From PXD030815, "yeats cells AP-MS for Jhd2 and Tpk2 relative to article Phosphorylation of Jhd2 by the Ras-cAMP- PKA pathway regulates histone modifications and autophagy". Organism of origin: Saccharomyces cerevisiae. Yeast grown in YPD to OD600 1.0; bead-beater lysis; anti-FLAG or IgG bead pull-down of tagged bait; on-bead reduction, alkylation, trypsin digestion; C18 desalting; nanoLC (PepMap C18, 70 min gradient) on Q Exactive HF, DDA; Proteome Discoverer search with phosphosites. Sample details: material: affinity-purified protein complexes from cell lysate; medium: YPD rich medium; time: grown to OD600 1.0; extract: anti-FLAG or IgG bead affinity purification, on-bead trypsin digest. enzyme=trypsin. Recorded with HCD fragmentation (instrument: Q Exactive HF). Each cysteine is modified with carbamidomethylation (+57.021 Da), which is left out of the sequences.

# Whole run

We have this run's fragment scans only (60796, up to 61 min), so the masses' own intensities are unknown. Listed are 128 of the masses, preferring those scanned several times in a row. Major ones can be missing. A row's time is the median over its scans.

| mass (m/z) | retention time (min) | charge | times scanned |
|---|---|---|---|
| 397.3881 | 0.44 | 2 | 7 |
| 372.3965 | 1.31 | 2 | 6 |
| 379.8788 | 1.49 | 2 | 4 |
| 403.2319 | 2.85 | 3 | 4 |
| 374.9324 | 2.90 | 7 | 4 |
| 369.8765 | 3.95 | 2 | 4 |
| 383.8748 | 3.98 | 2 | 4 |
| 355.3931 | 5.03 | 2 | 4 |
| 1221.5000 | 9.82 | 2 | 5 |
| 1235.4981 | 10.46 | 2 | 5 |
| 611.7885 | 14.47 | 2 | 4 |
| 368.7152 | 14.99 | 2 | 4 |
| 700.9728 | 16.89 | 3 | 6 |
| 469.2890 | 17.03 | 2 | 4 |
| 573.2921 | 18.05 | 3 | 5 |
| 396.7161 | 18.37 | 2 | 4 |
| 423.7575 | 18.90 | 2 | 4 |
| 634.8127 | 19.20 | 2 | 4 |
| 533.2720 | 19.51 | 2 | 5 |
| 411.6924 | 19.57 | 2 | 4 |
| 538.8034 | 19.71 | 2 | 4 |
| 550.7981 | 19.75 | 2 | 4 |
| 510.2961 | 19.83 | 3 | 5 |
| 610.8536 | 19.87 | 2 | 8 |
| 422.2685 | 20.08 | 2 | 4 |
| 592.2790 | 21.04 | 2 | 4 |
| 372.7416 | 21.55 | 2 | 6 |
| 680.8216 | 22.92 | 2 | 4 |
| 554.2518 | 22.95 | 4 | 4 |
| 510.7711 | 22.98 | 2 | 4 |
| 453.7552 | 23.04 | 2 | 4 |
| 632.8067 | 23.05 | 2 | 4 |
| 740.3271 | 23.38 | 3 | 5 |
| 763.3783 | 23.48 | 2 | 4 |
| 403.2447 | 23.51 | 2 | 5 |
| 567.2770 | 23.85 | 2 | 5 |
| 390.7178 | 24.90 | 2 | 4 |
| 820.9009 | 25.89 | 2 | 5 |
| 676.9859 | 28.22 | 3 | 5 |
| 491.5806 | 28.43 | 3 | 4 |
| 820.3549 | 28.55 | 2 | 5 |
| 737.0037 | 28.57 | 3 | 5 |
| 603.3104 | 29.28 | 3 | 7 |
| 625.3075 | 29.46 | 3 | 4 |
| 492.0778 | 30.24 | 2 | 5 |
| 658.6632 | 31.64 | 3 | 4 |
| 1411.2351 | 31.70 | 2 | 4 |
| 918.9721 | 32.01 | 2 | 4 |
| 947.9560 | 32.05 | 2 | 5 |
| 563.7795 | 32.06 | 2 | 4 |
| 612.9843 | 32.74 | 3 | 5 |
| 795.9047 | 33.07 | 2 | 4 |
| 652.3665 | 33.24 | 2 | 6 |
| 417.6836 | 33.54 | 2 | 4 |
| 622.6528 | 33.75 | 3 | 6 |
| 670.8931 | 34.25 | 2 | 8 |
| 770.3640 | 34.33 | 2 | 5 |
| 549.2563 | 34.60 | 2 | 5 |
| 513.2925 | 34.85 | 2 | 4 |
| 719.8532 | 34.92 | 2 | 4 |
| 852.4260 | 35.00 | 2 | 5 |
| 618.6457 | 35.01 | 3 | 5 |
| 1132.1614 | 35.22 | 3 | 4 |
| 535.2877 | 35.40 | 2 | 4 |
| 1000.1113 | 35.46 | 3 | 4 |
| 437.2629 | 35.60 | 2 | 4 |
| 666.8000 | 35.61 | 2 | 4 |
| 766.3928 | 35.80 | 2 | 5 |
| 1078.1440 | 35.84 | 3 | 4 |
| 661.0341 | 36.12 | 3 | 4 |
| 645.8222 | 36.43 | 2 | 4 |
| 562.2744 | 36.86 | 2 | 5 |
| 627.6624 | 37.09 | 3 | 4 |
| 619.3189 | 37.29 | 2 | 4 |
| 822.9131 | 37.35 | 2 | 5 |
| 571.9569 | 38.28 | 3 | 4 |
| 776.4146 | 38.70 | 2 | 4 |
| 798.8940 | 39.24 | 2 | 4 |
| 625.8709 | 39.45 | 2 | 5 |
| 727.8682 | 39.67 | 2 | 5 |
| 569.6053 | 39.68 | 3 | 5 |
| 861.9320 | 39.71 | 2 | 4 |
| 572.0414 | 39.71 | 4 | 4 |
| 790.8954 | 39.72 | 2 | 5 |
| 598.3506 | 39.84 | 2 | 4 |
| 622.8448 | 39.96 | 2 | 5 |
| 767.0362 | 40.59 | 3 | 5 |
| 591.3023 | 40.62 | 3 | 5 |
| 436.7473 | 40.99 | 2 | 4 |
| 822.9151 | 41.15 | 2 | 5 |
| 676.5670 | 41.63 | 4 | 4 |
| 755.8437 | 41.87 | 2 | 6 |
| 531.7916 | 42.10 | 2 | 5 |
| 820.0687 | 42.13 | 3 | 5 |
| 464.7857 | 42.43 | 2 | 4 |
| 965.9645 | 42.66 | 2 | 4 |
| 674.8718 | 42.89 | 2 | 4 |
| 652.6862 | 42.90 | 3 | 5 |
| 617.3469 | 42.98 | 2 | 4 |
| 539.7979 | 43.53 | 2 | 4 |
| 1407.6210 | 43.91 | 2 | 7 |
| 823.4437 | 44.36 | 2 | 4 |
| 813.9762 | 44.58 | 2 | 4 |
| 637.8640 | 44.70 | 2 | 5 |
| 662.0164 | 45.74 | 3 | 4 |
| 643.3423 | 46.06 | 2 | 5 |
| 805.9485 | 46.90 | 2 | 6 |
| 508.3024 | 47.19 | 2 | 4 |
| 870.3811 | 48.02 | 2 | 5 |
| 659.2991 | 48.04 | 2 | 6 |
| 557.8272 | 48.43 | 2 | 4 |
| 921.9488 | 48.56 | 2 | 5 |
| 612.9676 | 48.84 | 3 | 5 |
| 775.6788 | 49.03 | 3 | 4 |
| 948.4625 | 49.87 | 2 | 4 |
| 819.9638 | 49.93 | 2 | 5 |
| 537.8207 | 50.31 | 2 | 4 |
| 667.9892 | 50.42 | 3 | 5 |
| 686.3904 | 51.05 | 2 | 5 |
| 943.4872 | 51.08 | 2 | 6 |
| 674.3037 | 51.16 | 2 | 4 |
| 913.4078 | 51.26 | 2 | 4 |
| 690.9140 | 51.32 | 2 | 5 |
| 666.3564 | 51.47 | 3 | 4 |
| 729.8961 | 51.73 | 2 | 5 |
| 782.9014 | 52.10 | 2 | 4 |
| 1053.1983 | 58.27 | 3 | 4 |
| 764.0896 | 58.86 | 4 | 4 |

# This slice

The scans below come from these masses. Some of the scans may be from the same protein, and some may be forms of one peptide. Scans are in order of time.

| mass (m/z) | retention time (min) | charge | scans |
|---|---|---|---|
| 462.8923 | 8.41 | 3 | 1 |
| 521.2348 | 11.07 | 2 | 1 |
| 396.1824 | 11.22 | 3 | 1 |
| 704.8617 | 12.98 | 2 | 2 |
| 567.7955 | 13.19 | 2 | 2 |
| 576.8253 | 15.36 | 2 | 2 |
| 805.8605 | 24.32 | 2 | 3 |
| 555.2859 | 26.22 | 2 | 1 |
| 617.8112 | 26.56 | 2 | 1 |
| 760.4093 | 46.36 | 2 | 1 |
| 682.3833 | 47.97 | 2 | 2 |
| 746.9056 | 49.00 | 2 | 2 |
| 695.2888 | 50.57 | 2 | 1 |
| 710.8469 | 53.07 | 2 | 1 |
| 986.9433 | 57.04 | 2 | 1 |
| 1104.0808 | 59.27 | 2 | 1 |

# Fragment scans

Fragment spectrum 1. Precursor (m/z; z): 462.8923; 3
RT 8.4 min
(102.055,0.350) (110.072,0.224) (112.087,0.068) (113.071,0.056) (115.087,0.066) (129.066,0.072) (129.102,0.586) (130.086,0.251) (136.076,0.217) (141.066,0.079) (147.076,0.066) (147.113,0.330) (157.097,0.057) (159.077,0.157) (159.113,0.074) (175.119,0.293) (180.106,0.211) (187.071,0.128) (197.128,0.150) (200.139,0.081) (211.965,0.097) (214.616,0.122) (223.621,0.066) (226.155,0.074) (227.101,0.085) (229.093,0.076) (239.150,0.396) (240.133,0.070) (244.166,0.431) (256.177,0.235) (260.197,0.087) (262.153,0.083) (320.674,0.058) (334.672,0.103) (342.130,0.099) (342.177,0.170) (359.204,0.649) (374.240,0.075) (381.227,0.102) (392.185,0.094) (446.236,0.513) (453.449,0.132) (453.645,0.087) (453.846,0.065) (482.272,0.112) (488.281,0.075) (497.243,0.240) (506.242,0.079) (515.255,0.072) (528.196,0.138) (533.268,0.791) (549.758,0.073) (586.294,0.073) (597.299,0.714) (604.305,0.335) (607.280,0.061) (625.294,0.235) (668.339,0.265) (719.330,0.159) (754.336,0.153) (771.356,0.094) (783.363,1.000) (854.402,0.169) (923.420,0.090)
ID: VRPEDADASSPSR
Chance of being right: 0.99
Source protein: Protein ECM30 (ECM30, Q06673)
Ion assignments:
Imm-E: 102.055
Imm-R-NH3: 112.087
internal-AS-H2O: 141.066
internal-AS: 159.077
y1+: 175.119
y3++: 180.106
internal-DA: 187.071
y4-H2O++: 214.616
y4++: 223.621
internal-PE: 227.101
b2-NH3+: 239.150
b2+: 256.177
y2+: 262.153
b6++: 334.672
internal-PED: 342.130
y3-NH3+: 342.177
y3+: 359.204
b7++: 392.185
y4+: 446.236
b4+: 482.272
y5-H2O+: 515.255
internal-PEDAD: 528.196
y5+: 533.268
y6-H2O+: 586.294
b5+: 597.299
y6+: 604.305
b6+: 668.339
y7+: 719.330
b7+: 783.363
b8+: 854.402
b9-H2O+: 923.420

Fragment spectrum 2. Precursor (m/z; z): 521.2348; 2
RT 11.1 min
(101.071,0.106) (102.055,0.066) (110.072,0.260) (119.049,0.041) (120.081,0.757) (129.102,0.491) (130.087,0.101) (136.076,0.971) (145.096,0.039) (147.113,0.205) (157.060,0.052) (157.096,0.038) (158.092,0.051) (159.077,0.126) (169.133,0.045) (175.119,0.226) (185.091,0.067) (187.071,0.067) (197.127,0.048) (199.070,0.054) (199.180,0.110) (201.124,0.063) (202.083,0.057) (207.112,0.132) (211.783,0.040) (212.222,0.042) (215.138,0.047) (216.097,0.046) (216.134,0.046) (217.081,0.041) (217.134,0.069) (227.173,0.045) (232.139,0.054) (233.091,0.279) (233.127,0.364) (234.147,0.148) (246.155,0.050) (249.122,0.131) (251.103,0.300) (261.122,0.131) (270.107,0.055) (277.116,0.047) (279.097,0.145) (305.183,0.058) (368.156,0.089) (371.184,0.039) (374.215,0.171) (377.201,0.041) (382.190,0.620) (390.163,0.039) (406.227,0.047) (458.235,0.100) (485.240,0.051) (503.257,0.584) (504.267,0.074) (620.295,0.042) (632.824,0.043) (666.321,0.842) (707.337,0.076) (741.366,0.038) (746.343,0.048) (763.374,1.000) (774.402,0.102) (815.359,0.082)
ID: YDPYEQAR
Chance of being right: 0.99
Source protein: Elongator complex protein 3 (ELP3, Q02908)
Ion assignments:
Imm-Q: 101.071
Imm-E: 102.055
Imm-Y: 136.076
y1-NH3+: 158.092
y1+: 175.119
internal-PY-CO: 233.127
y2+: 246.155
a2+: 251.103
internal-PY: 261.122
b2+: 279.097
y3+: 374.215
y6++: 382.190
internal-PYE: 390.163
y4+: 503.257
y5+: 666.321
y6-NH3+: 746.343
y6+: 763.374

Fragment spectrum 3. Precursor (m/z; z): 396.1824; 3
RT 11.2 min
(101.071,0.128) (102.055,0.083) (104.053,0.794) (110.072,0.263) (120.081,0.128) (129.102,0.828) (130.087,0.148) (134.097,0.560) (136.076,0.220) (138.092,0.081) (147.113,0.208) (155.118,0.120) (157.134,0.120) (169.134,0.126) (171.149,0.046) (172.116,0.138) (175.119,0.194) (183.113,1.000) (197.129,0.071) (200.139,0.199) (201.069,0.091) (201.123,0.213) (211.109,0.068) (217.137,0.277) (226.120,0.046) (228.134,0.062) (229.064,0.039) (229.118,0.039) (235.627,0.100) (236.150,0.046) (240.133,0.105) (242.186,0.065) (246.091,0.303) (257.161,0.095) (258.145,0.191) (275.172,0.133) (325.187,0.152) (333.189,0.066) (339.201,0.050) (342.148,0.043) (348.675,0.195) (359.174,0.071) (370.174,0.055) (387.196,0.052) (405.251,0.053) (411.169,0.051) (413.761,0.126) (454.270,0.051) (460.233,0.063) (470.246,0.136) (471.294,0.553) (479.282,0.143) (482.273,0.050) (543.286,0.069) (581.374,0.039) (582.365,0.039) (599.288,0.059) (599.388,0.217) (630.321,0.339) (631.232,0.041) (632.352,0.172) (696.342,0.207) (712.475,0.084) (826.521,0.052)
ID: MIMDPEHGTR
Chance of being right: 0.99
Source protein: Protein HGH1 (HGH1, P48362)
Ion assignments:
Imm-E: 102.055
Imm-M: 104.053
Imm-H: 110.072
y1+: 175.119
a2+: 217.137
y4++: 235.627
y3+: 333.189
y6++: 348.675
y4+: 470.246
y5+: 599.288
y6+: 696.342

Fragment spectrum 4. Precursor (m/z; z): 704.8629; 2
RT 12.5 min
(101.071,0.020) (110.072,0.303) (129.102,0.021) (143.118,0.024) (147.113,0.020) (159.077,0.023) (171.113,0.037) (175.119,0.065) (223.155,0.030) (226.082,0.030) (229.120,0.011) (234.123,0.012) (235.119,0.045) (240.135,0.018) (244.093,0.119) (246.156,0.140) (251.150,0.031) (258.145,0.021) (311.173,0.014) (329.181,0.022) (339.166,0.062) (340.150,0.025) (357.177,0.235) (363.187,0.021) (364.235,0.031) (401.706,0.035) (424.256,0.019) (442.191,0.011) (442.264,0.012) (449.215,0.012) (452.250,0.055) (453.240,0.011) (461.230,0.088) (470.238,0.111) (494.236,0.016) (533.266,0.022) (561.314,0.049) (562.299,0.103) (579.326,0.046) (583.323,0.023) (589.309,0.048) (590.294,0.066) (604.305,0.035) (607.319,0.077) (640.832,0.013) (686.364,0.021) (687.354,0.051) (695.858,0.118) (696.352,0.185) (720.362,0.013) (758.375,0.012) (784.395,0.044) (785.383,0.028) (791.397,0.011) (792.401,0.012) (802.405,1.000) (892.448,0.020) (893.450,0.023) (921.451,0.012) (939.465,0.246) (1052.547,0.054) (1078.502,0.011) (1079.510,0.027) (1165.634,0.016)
ID: QDLLHPTAASEAR
Chance of being right: 0.99
Source protein: Small ribosomal subunit protein eS27A (RPS27A, P35997) (or a close relative)
Ion assignments:
a1+: 101.071
Imm-H: 110.072
internal-AS: 159.077
y1+: 175.119
internal-LH-CO: 223.155
b2-H2O+: 226.082
internal-DL: 229.120
internal-HP: 235.119
b2+: 244.093
y2+: 246.156
internal-LH: 251.150
a3+: 329.181
b3-H2O+: 339.166
b3-NH3+: 340.150
b3+: 357.177
internal-LLH: 364.235
y8++: 401.706
b4-H2O+: 452.250
y9-H2O++: 461.230
y9++: 470.238
y5+: 533.266
a5+: 579.326
y11++: 583.323
b5-H2O+: 589.309
b5-NH3+: 590.294
y6+: 604.305
b5+: 607.319
y12++: 640.832
b6-H2O+: 686.364
precursor-H2O++: 695.858
precursor-NH3++: 696.352
y8-H2O+: 784.395
y8-NH3+: 785.383
y8+: 802.405
y9-H2O+: 921.451
y9+: 939.465
y10+: 1052.547
y11+: 1165.634

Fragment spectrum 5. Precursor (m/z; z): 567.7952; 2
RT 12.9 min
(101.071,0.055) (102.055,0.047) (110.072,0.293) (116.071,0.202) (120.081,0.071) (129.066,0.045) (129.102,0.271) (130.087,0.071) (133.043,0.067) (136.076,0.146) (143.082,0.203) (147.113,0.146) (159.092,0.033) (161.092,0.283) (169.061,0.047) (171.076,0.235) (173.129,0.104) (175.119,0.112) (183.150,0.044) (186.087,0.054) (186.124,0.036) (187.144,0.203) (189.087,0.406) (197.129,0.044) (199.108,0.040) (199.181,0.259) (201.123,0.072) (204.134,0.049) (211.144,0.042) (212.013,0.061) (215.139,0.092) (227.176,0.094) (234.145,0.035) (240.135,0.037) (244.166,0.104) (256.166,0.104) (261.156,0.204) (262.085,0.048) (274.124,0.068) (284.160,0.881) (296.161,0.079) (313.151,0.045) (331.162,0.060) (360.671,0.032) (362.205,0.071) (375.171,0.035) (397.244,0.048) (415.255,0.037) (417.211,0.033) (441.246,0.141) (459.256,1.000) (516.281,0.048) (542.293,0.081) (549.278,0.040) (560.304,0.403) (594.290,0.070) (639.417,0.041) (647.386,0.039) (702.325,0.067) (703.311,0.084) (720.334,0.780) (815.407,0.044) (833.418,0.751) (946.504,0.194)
ID: STILCTPTGGK
Chance of being right: 0.99
Source protein: Small ribosomal subunit protein eS27A (RPS27A, P35997)
Ion assignments:
y1-H2O+: 129.102
y1-NH3+: 130.087
Imm-C(cam): 133.043
y1+: 147.113
a2+: 161.092
b2-H2O+: 171.076
y2-H2O+: 186.124
internal-TI-CO: 187.144
b2+: 189.087
internal-TI-H2O: 197.129
internal-TP: 199.108
internal-IL-CO: 199.181
y2+: 204.134
internal-TI: 215.139
internal-IL: 227.176
y3+: 261.156
internal-CT: 262.085
internal-LC: 274.124
b3-H2O+: 284.160
internal-PTGG: 313.151
y7++: 360.671
y4+: 362.205
internal-LCT: 375.171
b4-H2O+: 397.244
b4+: 415.255
y8++: 417.211
y5-H2O+: 441.246
y5+: 459.256
y6-H2O+: 542.293
y6+: 560.304
y7-H2O+: 702.325
y7-NH3+: 703.311
y7+: 720.334
y8-H2O+: 815.407
y8+: 833.418
y9+: 946.504

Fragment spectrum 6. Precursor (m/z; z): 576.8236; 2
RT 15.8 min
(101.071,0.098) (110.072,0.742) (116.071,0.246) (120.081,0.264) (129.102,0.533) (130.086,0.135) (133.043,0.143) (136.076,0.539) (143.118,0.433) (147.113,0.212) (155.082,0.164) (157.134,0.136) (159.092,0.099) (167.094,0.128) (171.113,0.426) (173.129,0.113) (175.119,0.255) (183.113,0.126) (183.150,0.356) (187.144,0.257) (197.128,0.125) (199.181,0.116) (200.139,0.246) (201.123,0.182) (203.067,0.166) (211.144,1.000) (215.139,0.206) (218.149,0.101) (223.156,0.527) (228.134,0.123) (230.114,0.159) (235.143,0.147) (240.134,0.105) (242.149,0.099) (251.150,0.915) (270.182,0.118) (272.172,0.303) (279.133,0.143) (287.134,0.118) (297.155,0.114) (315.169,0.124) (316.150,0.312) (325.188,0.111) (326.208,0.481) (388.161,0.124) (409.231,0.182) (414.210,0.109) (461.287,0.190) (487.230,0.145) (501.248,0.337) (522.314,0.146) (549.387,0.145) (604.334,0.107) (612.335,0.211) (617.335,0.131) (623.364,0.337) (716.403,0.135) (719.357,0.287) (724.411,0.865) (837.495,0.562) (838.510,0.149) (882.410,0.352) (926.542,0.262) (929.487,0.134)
ID: SDILTTIHPR
Chance of being right: 0.99
Source protein: Protein ECM30 (ECM30, Q06673)
Ion assignments:
Imm-H: 110.072
y1+: 175.119
b2+: 203.067
y2+: 272.172
b3+: 316.150
y3+: 409.231
y4+: 522.314
y5+: 623.364
y6+: 724.411
y7+: 837.495

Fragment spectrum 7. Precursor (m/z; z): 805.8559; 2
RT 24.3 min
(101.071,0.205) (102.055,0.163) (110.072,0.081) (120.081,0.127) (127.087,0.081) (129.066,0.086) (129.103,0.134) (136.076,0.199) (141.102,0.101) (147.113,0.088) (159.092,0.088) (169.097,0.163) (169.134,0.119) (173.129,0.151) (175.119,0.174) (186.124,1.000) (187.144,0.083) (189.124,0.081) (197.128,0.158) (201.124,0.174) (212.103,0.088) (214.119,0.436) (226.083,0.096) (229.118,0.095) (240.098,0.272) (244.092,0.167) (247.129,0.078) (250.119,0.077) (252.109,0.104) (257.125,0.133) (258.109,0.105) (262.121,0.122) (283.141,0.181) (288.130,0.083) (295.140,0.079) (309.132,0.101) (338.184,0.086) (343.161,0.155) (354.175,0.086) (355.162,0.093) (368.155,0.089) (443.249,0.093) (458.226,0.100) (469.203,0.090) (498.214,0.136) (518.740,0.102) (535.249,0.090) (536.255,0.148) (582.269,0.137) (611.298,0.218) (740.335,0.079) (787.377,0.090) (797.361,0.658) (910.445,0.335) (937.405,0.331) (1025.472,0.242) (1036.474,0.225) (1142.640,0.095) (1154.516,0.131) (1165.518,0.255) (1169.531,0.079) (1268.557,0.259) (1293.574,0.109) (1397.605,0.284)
ID: NVENEDIGELCYR
Chance of being right: 0.99
Source protein: Protein HGH1 (HGH1, P48362)
Ion assignments:
Imm-E: 102.055
Imm-Y: 136.076
y1+: 175.119
a2+: 186.124
internal-VE-CO: 201.124
b2+: 214.119
internal-EN-H2O: 226.083
internal-VE: 229.118
internal-EN: 244.092
y2+: 338.184
b3+: 343.161
y3+: 498.214
y4+: 611.298
y5+: 740.335
y6+: 797.361
y7+: 910.445
y8+: 1025.472
y9+: 1154.516
y10+: 1268.557
y11+: 1397.605

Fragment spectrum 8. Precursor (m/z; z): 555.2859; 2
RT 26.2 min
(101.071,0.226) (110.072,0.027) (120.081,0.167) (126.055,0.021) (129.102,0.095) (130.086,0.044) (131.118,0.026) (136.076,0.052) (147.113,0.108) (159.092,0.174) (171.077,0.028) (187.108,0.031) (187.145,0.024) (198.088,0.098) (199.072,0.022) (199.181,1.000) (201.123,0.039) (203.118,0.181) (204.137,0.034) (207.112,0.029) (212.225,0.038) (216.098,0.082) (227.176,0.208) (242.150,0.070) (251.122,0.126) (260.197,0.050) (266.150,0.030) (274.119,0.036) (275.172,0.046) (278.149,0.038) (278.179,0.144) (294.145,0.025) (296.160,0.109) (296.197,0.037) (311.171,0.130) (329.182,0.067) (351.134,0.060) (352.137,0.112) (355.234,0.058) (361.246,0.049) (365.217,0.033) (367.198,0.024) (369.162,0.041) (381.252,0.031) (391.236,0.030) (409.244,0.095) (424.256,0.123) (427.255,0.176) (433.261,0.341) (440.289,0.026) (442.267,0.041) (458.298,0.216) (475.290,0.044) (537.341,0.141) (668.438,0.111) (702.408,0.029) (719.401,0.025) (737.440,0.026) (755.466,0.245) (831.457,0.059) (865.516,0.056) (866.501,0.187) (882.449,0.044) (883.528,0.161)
ID: FMENISLAGK
Chance of being right: 0.90
Source protein: Ribonucleoside-diphosphate reductase small chain 1 (RNR2, P09938)
Ion assignments:
Imm-F: 120.081
y1-H2O+: 129.102
y1-NH3+: 130.086
y1+: 147.113
y2-NH3+: 187.108
y2+: 204.137
a2+: 251.122
y3+: 275.172
y5+: 475.290
y7+: 702.408
y8+: 831.457

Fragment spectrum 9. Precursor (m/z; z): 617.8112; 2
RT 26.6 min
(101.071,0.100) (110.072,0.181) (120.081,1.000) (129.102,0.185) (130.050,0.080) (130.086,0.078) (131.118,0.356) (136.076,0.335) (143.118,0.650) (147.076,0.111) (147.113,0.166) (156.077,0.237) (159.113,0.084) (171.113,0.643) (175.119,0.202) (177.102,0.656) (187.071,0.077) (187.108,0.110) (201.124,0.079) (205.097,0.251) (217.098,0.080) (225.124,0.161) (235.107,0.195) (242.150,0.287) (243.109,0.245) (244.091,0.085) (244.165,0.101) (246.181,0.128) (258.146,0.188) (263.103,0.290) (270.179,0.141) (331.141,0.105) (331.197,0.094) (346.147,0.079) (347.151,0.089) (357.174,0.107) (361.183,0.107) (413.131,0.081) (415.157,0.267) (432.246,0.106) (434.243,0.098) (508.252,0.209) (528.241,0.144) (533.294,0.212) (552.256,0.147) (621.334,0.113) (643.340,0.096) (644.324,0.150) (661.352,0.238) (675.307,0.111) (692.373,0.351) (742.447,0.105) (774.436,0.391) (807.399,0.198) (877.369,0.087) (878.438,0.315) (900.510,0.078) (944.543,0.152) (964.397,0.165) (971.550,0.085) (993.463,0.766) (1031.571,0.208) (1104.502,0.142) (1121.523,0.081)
ID: IQDADALFGER
Chance of being right: 0.90
Source protein: Ribonucleoside-diphosphate reductase small chain 1 (RNR2, P09938)
Ion assignments:
Imm-Q: 101.071
Imm-F: 120.081
y1+: 175.119
b2-NH3+: 225.124
b2+: 242.150
b3+: 357.174
y3+: 361.183
y4+: 508.252
y10-H2O++: 552.256
y5+: 621.334
y6+: 692.373
y7+: 807.399
y8+: 878.438
y9+: 993.463
y10-NH3+: 1104.502
y10+: 1121.523

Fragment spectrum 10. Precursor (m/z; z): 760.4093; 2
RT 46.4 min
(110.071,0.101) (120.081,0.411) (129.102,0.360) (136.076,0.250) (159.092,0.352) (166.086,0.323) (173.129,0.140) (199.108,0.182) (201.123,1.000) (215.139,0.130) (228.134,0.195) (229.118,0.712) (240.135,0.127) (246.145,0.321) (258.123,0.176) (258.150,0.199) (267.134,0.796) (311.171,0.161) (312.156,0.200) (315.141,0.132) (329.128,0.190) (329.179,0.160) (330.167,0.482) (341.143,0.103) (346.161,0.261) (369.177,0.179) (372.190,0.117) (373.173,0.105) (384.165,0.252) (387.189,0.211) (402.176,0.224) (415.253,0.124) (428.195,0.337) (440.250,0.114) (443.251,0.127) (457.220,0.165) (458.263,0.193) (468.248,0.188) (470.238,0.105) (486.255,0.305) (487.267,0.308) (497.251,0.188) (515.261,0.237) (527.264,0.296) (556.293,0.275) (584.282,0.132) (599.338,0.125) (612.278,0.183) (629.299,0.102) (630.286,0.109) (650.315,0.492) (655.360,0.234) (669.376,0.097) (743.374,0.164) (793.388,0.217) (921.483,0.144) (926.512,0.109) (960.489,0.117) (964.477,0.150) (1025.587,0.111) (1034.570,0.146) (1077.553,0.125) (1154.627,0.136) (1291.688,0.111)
ID: LTDIINSIPDQYK
Chance of being right: 0.90
Source protein: Elongator complex protein 3 (ELP3, Q02908)
Ion assignments:
y1-H2O+: 129.102
Imm-Y: 136.076
b2+: 215.139
b3-H2O+: 312.156
b3+: 330.167
a4+: 415.253
b4+: 443.251
y5+: 650.315
y8+: 964.477
y9+: 1077.553

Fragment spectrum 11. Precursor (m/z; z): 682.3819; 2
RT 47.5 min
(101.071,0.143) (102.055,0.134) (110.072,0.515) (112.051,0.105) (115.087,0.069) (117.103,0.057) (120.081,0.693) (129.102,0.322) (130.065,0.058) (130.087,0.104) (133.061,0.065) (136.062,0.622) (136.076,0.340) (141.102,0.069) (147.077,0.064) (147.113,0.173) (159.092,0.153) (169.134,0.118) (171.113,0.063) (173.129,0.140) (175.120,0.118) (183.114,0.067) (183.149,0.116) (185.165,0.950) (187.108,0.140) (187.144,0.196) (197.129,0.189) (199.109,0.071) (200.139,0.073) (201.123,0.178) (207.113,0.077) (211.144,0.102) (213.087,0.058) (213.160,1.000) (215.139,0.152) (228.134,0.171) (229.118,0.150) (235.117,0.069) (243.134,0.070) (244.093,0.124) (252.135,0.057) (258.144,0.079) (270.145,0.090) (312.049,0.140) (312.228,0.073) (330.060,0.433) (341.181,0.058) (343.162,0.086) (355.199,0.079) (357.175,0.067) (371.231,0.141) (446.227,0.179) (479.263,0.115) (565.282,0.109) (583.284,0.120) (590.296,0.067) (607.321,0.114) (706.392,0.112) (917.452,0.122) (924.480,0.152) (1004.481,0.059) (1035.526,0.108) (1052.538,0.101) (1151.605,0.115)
ID: VLVQDLLHPTAAS
Chance of being right: 0.70
Other candidates: anything else - 0.30
Source protein: Small ribosomal subunit protein eS27A (RPS27A, P35997) (or a close relative), if the peptide is right
Ion assignments:
Imm-Q: 101.071
Imm-H: 110.072
a2+: 185.165
b2+: 213.160
internal-PTA-H2O: 252.135
internal-PTA: 270.145
b3+: 312.228
internal-PTAA: 341.181
internal-VQD: 343.162
internal-QDL: 357.175
y5+: 446.227
internal-DLLH: 479.263
y6+: 583.284
y9+: 924.480
y10+: 1052.538
y11+: 1151.605

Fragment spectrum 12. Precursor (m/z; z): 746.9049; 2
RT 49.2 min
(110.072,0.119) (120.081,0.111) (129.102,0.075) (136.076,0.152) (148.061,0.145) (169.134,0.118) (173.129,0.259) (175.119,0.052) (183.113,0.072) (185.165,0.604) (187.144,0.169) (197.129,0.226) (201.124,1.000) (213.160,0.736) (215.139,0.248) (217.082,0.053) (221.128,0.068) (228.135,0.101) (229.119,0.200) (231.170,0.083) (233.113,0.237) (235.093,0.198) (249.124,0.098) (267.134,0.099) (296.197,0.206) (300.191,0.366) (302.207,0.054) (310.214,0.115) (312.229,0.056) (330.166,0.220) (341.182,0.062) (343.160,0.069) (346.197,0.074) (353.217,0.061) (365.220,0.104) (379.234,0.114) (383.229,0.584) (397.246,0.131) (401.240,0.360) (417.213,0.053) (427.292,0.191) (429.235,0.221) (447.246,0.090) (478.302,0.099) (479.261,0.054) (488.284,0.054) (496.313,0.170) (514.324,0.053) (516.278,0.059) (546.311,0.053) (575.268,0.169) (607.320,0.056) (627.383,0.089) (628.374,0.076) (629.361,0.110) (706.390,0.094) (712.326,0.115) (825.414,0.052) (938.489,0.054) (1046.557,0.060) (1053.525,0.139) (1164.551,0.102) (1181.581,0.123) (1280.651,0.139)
ID: VLVQDLLHPTAASE
Chance of being right: 0.99
Source protein: Small ribosomal subunit protein eS27A (RPS27A, P35997) (or a close relative)
Ion assignments:
Imm-H: 110.072
y1+: 148.061
a2+: 185.165
b2+: 213.160
y2-H2O+: 217.082
y2+: 235.093
b3+: 312.229
internal-PTAA: 341.182
internal-VQD: 343.160
internal-DLLH: 479.261
y6+: 575.268
y7+: 712.326
y8+: 825.414
y9+: 938.489
y10+: 1053.525
y11-NH3+: 1164.551
y11+: 1181.581
y12+: 1280.651

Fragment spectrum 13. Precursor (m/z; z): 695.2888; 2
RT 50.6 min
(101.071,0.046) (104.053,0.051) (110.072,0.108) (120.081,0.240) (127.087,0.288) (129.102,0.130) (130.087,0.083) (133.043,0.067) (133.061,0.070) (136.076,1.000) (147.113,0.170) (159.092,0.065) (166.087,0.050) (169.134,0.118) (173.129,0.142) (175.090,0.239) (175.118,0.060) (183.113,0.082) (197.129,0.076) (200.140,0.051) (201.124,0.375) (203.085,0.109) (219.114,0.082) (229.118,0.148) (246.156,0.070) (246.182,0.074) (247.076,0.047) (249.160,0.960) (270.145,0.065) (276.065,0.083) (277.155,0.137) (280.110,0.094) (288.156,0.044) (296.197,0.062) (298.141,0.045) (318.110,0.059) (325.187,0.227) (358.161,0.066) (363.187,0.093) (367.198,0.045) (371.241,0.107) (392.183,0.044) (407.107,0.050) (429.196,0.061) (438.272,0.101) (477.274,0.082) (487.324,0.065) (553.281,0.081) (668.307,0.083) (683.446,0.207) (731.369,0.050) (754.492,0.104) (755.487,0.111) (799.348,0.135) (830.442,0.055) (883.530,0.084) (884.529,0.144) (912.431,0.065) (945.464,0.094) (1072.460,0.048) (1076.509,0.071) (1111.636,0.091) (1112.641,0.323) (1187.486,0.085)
ID: AMDCLMDCFVK
Chance of being right: 0.99
Source protein: Protein HGH1 (HGH1, P48362)
Ion assignments:
Imm-M: 104.053
Imm-F: 120.081
y1-H2O+: 129.102
y1-NH3+: 130.087
Imm-C(cam): 133.043
y1+: 147.113
a2+: 175.090
b2+: 203.085
y2+: 246.182
b3+: 318.110
y4+: 553.281
y5+: 668.307
y6+: 799.348
y7+: 912.431
y8+: 1072.460
y9+: 1187.486

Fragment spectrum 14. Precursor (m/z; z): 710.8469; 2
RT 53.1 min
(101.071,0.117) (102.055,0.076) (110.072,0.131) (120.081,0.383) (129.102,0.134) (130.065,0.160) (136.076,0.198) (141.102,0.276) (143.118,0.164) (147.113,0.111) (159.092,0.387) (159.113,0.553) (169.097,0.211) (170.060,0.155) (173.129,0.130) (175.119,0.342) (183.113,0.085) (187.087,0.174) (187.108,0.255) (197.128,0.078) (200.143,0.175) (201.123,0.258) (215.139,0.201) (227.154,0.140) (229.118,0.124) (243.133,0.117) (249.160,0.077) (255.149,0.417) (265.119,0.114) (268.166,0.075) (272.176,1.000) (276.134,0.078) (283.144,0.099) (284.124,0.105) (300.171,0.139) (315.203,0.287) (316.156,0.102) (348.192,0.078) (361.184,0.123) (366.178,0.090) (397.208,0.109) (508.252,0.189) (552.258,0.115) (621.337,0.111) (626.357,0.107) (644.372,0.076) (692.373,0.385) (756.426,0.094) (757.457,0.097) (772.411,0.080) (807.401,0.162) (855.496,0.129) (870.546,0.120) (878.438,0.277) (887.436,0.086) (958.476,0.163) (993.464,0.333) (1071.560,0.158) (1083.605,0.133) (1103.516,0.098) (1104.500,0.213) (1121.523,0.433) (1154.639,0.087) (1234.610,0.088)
Against scan 9, the neutral mass is about 186.07 Da heavier. Shared peaks include scan 9's y3+, y4+, y5+, y6+, y7+, y8+, y9+ and y10+.
ID: WIQDADALFGER
Chance of being right: 0.99
Source protein: Ribonucleoside-diphosphate reductase small chain 1 (RNR2, P09938)
Ion assignments:
Imm-Q: 101.071
Imm-E: 102.055
Imm-F: 120.081
Imm-W: 159.092
y1+: 175.119
a2+: 272.176
b2+: 300.171
y3+: 361.184
y4+: 508.252
y10-H2O++: 552.258
y5+: 621.337
y6+: 692.373
y7+: 807.401
y8+: 878.438
y9+: 993.464
y10-H2O+: 1103.516
y10-NH3+: 1104.500
y10+: 1121.523
y11+: 1234.610

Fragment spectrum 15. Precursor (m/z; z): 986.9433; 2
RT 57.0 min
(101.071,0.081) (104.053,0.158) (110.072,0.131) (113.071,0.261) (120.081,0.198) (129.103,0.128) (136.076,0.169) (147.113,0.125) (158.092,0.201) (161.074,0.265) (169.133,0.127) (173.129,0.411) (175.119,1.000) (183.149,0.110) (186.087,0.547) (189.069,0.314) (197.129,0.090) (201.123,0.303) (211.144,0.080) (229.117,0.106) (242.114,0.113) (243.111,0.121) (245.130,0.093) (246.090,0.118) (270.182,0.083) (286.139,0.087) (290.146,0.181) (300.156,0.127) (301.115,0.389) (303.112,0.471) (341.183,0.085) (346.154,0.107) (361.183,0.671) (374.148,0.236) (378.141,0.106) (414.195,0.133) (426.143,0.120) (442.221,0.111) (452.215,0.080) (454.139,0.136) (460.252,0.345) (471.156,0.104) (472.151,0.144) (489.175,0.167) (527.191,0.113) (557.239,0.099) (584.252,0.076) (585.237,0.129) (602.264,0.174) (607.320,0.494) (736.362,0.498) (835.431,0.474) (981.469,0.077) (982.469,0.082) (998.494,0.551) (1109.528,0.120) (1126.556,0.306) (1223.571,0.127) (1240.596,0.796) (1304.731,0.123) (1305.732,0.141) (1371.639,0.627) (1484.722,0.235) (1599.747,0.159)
ID: GMNADLMNQYVEFVADR
Chance of being right: 0.99
Source protein: Ribonucleoside-diphosphate reductase small chain 1 (RNR2, P09938)
Ion assignments:
Imm-Q: 101.071
Imm-M: 104.053
Imm-F: 120.081
Imm-Y: 136.076
y1-NH3+: 158.092
a2+: 161.074
y1+: 175.119
internal-NA: 186.087
b2+: 189.069
internal-DL-CO: 201.123
internal-DL: 229.117
internal-NQ: 243.111
internal-LM: 245.130
internal-MN: 246.090
internal-VAD: 286.139
y2+: 290.146
internal-ADL: 300.156
internal-NAD: 301.115
b3+: 303.112
a4+: 346.154
y3+: 361.183
b4+: 374.148
y4+: 460.252
b5-NH3+: 472.151
b5+: 489.175
b6-H2O+: 584.252
b6-NH3+: 585.237
b6+: 602.264
y5+: 607.320
y6+: 736.362
y7+: 835.431
y8-NH3+: 981.469
y8-NH3+ isotope: 982.469
y8+: 998.494
y9-NH3+: 1109.528
y9+: 1126.556
y10-NH3+: 1223.571
y10+: 1240.596
y11+: 1371.639
y12+: 1484.722
y13+: 1599.747

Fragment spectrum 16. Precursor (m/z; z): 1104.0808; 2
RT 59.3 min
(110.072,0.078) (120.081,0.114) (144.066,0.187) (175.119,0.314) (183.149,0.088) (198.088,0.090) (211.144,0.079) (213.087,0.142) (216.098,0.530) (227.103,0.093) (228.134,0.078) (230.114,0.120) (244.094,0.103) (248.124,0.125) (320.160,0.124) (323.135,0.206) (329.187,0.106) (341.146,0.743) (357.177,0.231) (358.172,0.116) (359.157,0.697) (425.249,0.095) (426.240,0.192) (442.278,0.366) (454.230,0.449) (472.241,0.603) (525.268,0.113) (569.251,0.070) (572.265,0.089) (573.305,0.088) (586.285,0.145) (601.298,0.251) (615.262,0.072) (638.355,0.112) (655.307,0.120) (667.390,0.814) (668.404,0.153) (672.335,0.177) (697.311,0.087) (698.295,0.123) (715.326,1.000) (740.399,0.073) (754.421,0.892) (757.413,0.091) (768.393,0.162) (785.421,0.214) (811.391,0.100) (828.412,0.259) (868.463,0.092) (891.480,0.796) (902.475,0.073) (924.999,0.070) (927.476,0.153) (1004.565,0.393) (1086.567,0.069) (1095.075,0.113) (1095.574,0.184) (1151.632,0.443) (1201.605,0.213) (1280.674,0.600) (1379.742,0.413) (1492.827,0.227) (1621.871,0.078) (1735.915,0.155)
ID: (ac)-TSQLNELVEFLHSPQPAVR
Chance of being right: 0.99
Source protein: Protein HGH1 (HGH1, P48362)
Ion assignments:
Imm-H: 110.072
Imm-F: 120.081
b1+: 144.066
y1+: 175.119
internal-SQ-H2O: 198.088
b2-H2O+: 213.087
internal-SQ: 216.098
internal-LN: 228.134
internal-NE: 244.094
b3-H2O+: 341.146
internal-LNE: 357.177
b3+: 359.157
y4-NH3+: 425.249
y4+: 442.278
b4-H2O+: 454.230
b4+: 472.241
b5-NH3+: 569.251
b5+: 586.285
y6+: 667.390
b6-H2O+: 697.311
b6-NH3+: 698.295
b6+: 715.326
y7+: 754.421
b7-NH3+: 811.391
b7+: 828.412
y15++: 868.463
y8+: 891.480
y16++: 924.999
b8+: 927.476
y9+: 1004.565
precursor-H2O++: 1095.075
precursor-NH3++: 1095.574
y10+: 1151.632
y11+: 1280.674
y12+: 1379.742
y13+: 1492.827
y14+: 1621.871
y15+: 1735.915

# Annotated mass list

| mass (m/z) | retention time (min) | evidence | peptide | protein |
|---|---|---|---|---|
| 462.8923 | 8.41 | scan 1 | VRPEDADASSPSR | ECM30 |
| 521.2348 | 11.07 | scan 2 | YDPYEQAR | ELP3 |
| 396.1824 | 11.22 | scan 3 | MIMDPEHGTR | HGH1 |
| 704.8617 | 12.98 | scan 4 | QDLLHPTAASEAR | RPS27A (or a close relative) |
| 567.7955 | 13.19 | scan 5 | STILCTPTGGK | RPS27A |
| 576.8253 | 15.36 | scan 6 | SDILTTIHPR | ECM30 |
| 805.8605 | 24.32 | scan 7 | NVENEDIGELCYR | HGH1 |
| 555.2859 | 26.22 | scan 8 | FMENISLAGK | RNR2 |
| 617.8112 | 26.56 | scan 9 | IQDADALFGER | RNR2 |
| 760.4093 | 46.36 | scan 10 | LTDIINSIPDQYK | ELP3 |
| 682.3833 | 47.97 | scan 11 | VLVQDLLHPTAAS (uncertain) | RPS27A (or a close relative), if the peptide is right |
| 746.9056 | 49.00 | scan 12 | VLVQDLLHPTAASE | RPS27A (or a close relative) |
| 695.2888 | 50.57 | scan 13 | AMDCLMDCFVK | HGH1 |
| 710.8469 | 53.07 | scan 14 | WIQDADALFGER | RNR2 |
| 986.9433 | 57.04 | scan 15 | GMNADLMNQYVEFVADR | RNR2 |
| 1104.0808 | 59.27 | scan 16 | (ac)-TSQLNELVEFLHSPQPAVR | HGH1 |

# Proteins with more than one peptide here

- Scans 1 and 6: 2 peptides of Protein ECM30 (ECM30, Q06673). These scans cover residues 20-32 and 957-966 of its 1274 residues.
- Scans 2 and 10: 2 peptides of Elongator complex protein 3 (ELP3, Q02908). These scans cover residues 66-78 and 151-158 of its 557 residues.
- Scans 3, 7, 13 and 16: 4 peptides of Protein HGH1 (HGH1, P48362). These scans cover residues 2-20, 53-62, 158-168 and 335-347 of its 394 residues.
- Scans 4, 5 and 12: 3 peptides of Small ribosomal subunit protein eS27A (RPS27A, P35997). These scans cover residues 2-17 and 60-70 of its 82 residues. 2 of the peptides could also come from a close relative. Scan 11 may belong here too.
- Scans 8, 9, 14 and 15: 4 peptides of Ribonucleoside-diphosphate reductase small chain 1 (RNR2, P09938). These scans cover residues 220-231, 321-337 and 356-365 of its 399 residues.